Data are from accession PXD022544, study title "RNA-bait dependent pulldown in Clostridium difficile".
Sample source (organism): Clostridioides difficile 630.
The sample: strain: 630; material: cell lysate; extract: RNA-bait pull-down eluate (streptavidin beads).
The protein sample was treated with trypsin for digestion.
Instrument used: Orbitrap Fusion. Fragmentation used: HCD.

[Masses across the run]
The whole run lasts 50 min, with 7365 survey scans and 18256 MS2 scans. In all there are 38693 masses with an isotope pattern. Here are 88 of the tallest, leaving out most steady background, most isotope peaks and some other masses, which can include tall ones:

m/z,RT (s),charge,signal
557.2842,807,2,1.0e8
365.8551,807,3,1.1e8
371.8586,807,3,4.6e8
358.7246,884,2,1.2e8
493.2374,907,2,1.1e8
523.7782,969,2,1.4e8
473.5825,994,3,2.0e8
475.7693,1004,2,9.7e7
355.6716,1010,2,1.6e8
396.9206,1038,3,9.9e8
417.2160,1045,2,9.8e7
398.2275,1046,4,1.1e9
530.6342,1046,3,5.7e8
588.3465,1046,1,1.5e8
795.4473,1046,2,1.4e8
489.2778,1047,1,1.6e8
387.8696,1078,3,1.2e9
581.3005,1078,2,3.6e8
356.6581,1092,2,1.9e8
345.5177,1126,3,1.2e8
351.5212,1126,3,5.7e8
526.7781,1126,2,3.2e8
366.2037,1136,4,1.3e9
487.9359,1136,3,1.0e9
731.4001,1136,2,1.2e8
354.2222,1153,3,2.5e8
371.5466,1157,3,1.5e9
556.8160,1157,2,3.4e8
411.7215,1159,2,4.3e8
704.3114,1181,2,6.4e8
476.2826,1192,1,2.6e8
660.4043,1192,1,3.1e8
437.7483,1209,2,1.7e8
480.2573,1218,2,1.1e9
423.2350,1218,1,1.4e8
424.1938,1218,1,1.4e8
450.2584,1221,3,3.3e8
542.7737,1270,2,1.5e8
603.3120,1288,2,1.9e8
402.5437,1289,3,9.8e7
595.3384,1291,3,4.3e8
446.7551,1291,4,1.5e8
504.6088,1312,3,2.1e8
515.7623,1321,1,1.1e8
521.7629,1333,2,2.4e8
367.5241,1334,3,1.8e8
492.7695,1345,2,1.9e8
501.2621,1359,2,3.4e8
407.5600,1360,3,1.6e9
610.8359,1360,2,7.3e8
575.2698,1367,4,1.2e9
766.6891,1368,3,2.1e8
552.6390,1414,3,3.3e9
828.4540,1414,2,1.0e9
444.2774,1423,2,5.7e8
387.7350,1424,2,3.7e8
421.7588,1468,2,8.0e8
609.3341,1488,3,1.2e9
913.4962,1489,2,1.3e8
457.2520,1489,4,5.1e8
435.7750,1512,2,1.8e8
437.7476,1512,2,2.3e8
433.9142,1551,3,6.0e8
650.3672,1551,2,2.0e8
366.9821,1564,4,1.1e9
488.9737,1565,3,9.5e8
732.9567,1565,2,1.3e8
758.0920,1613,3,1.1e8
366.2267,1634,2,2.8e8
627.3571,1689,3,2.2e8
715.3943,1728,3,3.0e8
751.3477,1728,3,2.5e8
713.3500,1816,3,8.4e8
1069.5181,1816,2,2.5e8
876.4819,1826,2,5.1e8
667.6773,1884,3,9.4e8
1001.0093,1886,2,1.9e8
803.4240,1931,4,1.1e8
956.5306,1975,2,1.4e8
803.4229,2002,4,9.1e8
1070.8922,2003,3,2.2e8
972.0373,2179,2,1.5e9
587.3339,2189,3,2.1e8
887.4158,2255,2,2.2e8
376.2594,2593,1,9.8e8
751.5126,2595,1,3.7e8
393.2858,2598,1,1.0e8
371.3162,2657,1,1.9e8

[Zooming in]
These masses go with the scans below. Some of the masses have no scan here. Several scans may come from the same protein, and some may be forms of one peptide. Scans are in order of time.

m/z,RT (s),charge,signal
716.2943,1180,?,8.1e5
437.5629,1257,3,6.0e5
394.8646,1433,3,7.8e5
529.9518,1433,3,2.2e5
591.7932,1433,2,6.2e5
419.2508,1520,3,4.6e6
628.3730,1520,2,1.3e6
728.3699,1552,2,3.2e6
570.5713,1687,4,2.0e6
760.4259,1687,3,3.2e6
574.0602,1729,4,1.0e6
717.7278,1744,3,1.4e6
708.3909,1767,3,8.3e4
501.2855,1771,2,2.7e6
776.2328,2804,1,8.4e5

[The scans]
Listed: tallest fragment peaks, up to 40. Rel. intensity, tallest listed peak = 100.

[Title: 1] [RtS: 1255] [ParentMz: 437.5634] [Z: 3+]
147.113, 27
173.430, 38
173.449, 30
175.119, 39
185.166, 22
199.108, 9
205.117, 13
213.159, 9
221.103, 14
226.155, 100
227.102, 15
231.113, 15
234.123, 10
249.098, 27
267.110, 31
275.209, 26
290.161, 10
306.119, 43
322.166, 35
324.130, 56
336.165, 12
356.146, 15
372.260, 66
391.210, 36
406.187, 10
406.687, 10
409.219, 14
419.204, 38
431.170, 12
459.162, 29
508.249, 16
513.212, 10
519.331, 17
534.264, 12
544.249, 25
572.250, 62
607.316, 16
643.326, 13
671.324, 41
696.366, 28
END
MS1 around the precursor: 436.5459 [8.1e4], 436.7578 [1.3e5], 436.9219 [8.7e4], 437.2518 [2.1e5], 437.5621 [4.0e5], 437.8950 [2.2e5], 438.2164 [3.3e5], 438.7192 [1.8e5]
Plausible peptides:
* EHGLPEEFPKK, very strong
Fragment ions: 147.113 y1 | 249.098 b2-H2O | 267.110 b2 | 275.209 y2 | 306.119 b3-H2O | 324.130 b3 | 356.146 PEE internal | 372.260 y3 | 419.204 b4-H2O | 519.331 y4 | 534.264 b5

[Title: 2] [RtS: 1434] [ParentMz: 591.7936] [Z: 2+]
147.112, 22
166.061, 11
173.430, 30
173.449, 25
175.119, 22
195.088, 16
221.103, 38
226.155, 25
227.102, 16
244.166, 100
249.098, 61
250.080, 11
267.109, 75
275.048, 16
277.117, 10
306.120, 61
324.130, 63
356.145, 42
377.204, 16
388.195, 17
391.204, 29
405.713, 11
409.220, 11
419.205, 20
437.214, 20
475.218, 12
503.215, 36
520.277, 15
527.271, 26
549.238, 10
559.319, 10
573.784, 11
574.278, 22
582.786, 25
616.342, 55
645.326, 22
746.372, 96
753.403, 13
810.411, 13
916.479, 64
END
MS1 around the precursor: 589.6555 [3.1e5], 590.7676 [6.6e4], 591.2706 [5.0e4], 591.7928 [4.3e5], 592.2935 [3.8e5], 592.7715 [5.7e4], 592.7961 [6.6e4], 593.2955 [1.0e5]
Against scan 1, the neutral mass is about 128.10 Da lighter. Recurring here: scan 1's b2, b3 and y1. Moved by the same mass: scan 1's y3 to 244.166 (y2 here).
Plausible peptides:
* EHGLPEEFPK, very strong
Fragment ions: 147.112 y1 | 195.088 HG internal | 226.155 y2-H2O | 227.102 PE internal | 244.166 y2 | 249.098 b2-H2O | 267.109 b2 | 277.117 EF internal | 306.120 b3-H2O | 324.130 b3 | 356.145 PEE internal | 409.220 a4 | 419.205 b4-H2O | 437.214 b4 | 503.215 PEEF internal | 520.277 y4 | 527.271 y9 2+ | 582.786 precursor-H2O 2+ | 746.372 y6 | 916.479 y8

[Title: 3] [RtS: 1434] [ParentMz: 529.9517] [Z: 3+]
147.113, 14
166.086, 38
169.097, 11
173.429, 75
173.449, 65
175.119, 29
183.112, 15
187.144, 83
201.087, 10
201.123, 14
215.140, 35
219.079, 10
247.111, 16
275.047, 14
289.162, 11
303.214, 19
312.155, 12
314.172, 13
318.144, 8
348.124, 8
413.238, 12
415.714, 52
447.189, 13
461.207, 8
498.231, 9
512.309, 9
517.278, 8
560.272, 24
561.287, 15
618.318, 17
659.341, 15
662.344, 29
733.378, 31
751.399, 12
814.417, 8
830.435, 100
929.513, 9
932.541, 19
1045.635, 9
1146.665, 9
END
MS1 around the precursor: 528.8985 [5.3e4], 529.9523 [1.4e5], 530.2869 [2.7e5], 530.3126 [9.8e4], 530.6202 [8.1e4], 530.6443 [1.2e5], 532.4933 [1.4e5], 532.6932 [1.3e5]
Plausible peptides:
* VM[Oxidation]AEIVVPATEEKR, very strong
Fragment ions: 175.119 y1 | 183.112 b2-CH4SO | 247.111 b2 | 303.214 y2 | 314.172 AEI internal | 318.144 b3 | 413.238 AEIV internal | 415.714 y7 2+ | 447.189 b4 | 461.207 M[Oxidation]AEI internal | 560.272 b5 | 659.341 b6 | 662.344 y5 | 733.378 y6 | 830.435 y7 | 929.513 y8

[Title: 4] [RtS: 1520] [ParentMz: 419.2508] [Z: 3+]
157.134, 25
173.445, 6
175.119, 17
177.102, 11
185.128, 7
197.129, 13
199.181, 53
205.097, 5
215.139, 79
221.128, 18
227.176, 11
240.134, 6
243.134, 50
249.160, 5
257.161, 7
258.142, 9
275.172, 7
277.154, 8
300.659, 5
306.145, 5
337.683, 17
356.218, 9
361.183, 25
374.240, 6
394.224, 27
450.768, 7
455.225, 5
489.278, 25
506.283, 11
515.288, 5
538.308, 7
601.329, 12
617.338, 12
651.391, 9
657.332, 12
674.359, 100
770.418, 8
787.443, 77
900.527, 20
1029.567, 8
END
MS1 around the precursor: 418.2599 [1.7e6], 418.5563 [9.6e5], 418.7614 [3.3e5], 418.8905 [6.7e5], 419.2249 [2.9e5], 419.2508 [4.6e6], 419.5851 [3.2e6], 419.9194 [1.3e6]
Plausible peptides:
* IIEILGQKGER, very strong
Fragment ions: 175.119 y1 | 199.181 a2 | 215.139 IE-CO internal | 227.176 b2 | 243.134 IE internal | 257.161 QK internal | 300.659 y5-NH3 2+ | 337.683 y6 2+ | 356.218 b3 | 361.183 y3 | 394.224 y7 2+ | 450.768 y8 2+ | 489.278 y4 | 506.283 y9-H2O 2+ | 515.288 y9 2+ | 617.338 y5 | 657.332 y6-NH3 | 674.359 y6 | 770.418 y7-NH3 | 787.443 y7 | 900.527 y8 | 1029.567 y9

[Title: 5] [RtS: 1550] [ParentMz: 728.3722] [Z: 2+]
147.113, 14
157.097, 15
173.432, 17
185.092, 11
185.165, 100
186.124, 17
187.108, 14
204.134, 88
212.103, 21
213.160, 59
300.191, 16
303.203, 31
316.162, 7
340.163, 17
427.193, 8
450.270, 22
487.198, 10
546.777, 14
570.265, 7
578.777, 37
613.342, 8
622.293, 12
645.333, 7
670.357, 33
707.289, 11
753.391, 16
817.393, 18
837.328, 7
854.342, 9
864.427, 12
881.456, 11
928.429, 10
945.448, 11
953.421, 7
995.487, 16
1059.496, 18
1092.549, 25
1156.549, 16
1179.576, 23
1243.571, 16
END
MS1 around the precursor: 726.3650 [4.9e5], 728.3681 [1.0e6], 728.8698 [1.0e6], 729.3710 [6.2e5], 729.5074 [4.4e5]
Plausible peptides:
* IVSPNQM[Oxidation]GYFVGK, very strong
Fragment ions: 147.113 y1 | 157.097 VG internal | 185.092 SP internal | 185.165 a2 | 186.124 y2-H2O | 187.108 y2-NH3 | 204.134 y2 | 212.103 PN internal | 213.160 b2 | 300.191 b3 | 303.203 y3 | 340.163 PNQ internal | 427.193 SPNQ internal | 450.270 y4 | 487.198 PNQM[Oxidation] internal | 546.777 y10-CH4SO 2+ | 570.265 y10-NH3 2+ | 578.777 y10 2+ | 613.342 y5 | 622.293 y11 2+ | 670.357 y6 | 753.391 y7-CH4SO | 817.393 y7 | 881.456 y8-CH4SO | 928.429 y8-NH3 | 945.448 y8 | 1059.496 y9 | 1092.549 y10-CH4SO | 1156.549 y10 | 1179.576 y11-CH4SO | 1243.571 y11

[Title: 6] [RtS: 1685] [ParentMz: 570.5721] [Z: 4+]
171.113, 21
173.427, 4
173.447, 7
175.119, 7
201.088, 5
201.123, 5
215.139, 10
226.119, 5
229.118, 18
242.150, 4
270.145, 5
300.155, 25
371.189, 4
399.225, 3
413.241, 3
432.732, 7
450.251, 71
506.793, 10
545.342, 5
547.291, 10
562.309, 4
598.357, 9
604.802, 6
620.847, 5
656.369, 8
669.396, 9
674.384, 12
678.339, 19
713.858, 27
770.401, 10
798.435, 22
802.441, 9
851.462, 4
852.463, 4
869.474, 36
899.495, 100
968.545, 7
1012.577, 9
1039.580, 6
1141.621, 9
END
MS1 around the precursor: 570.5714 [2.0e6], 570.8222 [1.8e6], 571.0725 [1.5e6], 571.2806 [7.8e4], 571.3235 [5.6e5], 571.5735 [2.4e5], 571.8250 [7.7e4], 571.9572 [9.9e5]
Plausible peptides:
* KVLQEAEAVAVEIPQEEIKR, very strong
Fragment ions: 171.113 AV internal | 175.119 y1 | 201.088 EA internal | 201.123 VE-CO internal | 226.119 PQ internal | 229.118 VE internal | 242.150 LQ internal | 300.155 EAV internal | 399.225 VAVE internal | 413.241 AVEI internal | 450.251 y7 2+ | 506.793 y8 2+ | 545.342 y4 | 562.309 y9-H2O 2+ | 598.357 b5 | 620.847 y10 2+ | 656.369 y11 2+ | 669.396 b6 | 674.384 y5 | 798.435 b7 | 802.441 y6 | 851.462 b8-H2O | 852.463 b8-H2O isotope | 869.474 b8 | 899.495 y7 | 968.545 b9 | 1012.577 y8 | 1039.580 b10 | 1141.621 y9

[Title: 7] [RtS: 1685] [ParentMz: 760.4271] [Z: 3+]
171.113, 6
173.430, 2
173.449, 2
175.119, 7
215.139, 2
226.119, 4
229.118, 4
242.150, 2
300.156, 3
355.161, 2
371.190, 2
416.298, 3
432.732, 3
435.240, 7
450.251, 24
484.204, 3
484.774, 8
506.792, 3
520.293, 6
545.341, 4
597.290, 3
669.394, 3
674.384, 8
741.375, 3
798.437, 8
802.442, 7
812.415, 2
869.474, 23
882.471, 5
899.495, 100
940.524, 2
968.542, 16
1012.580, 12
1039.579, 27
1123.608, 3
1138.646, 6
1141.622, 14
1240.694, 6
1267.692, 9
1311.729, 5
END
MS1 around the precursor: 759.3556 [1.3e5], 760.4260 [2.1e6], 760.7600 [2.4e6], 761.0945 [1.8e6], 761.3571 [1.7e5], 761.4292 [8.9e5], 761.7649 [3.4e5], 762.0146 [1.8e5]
Same neutral mass as scan 6, at another charge and at about the same time. Shared peaks include that scan's y4, y5, y6, y7, y7 2+, y8, y8 2+ and y9.
Plausible peptides:
* KVLQEAEAVAVEIPQEEIKR, very strong
Fragment ions: 171.113 AV internal | 175.119 y1 | 226.119 PQ internal | 229.118 VE internal | 242.150 LQ internal | 300.156 EAV internal | 355.161 PQE internal | 371.190 LQE internal | 416.298 y3 | 435.240 b8 2+ | 450.251 y7 2+ | 484.204 PQEE internal | 484.774 b9 2+ | 506.792 y8 2+ | 520.293 b10 2+ | 545.341 y4 | 597.290 PQEEI internal | 669.394 b6 | 674.384 y5 | 798.437 b7 | 802.442 y6 | 869.474 b8 | 882.471 y7-NH3 | 899.495 y7 | 968.542 b9 | 1012.580 y8 | 1039.579 b10 | 1123.608 y9-H2O | 1138.646 b11 | 1141.622 y9 | 1240.694 y10 | 1267.692 b12 | 1311.729 y11

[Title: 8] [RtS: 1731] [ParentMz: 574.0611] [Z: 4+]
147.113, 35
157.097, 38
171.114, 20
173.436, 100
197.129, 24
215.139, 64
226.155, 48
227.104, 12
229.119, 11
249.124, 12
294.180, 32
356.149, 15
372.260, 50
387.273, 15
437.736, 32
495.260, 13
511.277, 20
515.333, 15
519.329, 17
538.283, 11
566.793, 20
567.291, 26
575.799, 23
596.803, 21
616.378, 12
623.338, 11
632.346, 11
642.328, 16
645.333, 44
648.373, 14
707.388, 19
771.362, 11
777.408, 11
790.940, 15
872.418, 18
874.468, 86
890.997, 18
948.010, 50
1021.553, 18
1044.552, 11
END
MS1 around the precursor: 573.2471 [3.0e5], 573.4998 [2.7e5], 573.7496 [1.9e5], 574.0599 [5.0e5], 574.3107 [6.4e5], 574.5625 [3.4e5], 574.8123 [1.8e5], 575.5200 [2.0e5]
Against scan 1, the neutral mass is about 982.55 Da heavier. Shared peaks include that scan's y1, y3 and y4.
Plausible peptides:
* GVEIDSIIREHGLPEEFPKK, strong
Fragment ions: 147.113 y1 | 157.097 b2 | 372.260 y3 | 437.736 y7 2+ | 519.329 y4 | 632.346 y16 3+ | 645.333 b12-NH3 2+ | 648.373 y5 | 777.408 y6 | 874.468 y7 | 948.010 y16 2+

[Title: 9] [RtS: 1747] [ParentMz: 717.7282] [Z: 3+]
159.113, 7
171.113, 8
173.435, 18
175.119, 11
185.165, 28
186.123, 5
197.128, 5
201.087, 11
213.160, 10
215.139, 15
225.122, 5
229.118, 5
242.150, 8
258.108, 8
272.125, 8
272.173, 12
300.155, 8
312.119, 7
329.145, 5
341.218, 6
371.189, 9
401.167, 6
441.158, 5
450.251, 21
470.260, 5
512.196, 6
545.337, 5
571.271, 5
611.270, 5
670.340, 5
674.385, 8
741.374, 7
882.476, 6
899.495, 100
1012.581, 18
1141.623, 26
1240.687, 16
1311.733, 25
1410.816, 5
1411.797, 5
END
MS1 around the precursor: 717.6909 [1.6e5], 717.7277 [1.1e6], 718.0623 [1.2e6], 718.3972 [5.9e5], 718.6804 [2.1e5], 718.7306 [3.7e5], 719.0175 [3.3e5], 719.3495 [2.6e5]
Compared with scan 6, the neutral mass is about 128.10 Da lighter. Shared peaks include scan 6's y1, y4, y5, y7, y7 2+, y8 and y9. Shifted by that mass: that scan's b5 to 470.260 (b4 here), b7 to 670.340 (b6 here), b8 to 741.374 (b7 here).
Plausible peptides:
* VLQEAEAVAVEIPQEEIKR, very strong
Fragment ions: 171.113 AV internal | 175.119 y1 | 185.165 a2 | 201.087 EA internal | 213.160 b2 | 229.118 VE internal | 242.150 LQ internal | 258.108 QE internal | 272.125 AEA internal | 300.155 EAV internal | 329.145 QEA internal | 341.218 b3 | 401.167 EAEA internal | 450.251 y7 2+ | 470.260 b4 | 545.337 y4 | 670.340 b6 | 674.385 y5 | 741.374 b7 | 882.476 y7-NH3 | 899.495 y7 | 1012.581 y8 | 1141.623 y9 | 1240.687 y10 | 1311.733 y11

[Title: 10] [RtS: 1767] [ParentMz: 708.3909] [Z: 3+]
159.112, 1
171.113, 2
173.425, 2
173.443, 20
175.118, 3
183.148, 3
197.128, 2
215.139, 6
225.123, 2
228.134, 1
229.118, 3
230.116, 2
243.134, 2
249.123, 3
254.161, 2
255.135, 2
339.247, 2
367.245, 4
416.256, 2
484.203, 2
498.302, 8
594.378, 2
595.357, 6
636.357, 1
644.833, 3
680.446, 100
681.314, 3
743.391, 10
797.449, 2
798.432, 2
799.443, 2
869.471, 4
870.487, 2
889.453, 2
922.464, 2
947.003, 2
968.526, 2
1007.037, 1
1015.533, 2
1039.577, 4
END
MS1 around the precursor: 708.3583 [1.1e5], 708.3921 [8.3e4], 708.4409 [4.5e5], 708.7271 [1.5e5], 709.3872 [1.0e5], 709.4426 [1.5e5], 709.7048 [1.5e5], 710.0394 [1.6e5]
Compared with scan 6, this peptide measures about 156.11 Da lighter. The peaks in common include that scan's b7, b8 and b10. Shifted by that mass: that scan's y7 to 743.391 (y6 here).
Plausible peptides:
* KVLQEAEAVAVEIPQEEIK, moderate
Fragment ions: 743.391 y6 | 798.432 b7 | 869.471 b8 | 1039.577 b10

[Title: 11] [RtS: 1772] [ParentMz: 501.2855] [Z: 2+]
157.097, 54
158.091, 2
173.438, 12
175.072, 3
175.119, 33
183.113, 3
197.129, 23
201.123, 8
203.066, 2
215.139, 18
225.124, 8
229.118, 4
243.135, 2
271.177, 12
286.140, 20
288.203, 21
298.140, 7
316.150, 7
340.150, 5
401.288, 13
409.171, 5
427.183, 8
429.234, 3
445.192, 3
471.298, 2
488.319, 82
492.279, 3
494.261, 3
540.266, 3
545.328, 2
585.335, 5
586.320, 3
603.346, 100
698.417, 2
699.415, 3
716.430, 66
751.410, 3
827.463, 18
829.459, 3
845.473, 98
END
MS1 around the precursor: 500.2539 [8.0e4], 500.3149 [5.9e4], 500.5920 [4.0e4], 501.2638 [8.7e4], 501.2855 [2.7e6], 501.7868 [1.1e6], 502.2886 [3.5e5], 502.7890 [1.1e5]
Plausible peptides:
* GVEIDSIIR, very strong
Fragment ions: 157.097 b2 | 158.091 y1-NH3 | 175.072 DS-CO internal | 175.119 y1 | 183.113 SI-H2O internal | 201.123 SI internal | 203.066 DS internal | 215.139 EI-CO internal | 225.124 EI-H2O internal | 229.118 VE internal | 243.135 EI internal | 271.177 y2-NH3 | 286.140 b3 | 288.203 y2 | 298.140 IDS-H2O internal | 316.150 IDS internal | 401.288 y3 | 429.234 IDSI internal | 445.192 EIDS internal | 488.319 y4 | 492.279 precursor-H2O 2+ | 585.335 y5-H2O | 586.320 y5-NH3 | 603.346 y5 | 698.417 y6-H2O | 716.430 y6 | 845.473 y7

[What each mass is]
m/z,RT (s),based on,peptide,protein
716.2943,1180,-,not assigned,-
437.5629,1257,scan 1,EHGLPEEFPKK,rnr
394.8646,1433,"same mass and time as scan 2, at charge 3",EHGLPEEFPK,rnr
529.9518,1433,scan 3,VM[Oxidation]AEIVVPATEEKR,rnr
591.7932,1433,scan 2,EHGLPEEFPK,rnr
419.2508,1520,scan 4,IIEILGQKGER,rnr
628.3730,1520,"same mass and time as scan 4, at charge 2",IIEILGQKGER,rnr
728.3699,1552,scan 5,IVSPNQM[Oxidation]GYFVGK,rnr
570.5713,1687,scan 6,KVLQEAEAVAVEIPQEEIKR,rnr
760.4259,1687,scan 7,KVLQEAEAVAVEIPQEEIKR,rnr
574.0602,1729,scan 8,GVEIDSIIREHGLPEEFPKK,rnr
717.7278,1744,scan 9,VLQEAEAVAVEIPQEEIKR,rnr
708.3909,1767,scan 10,KVLQEAEAVAVEIPQEEIK (uncertain),"rnr, if the peptide is right"
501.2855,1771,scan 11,GVEIDSIIR,rnr
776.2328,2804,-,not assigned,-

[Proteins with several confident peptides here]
- Scans 1, 2, 3, 4, 5, 6, 7, 8, 9 and 11: 9 peptides of Ribonuclease R (rnr, Q185A2). These scans cover residues 61-73, 110-123 and 197-246 of its 711 residues. Scan 10 may belong here too.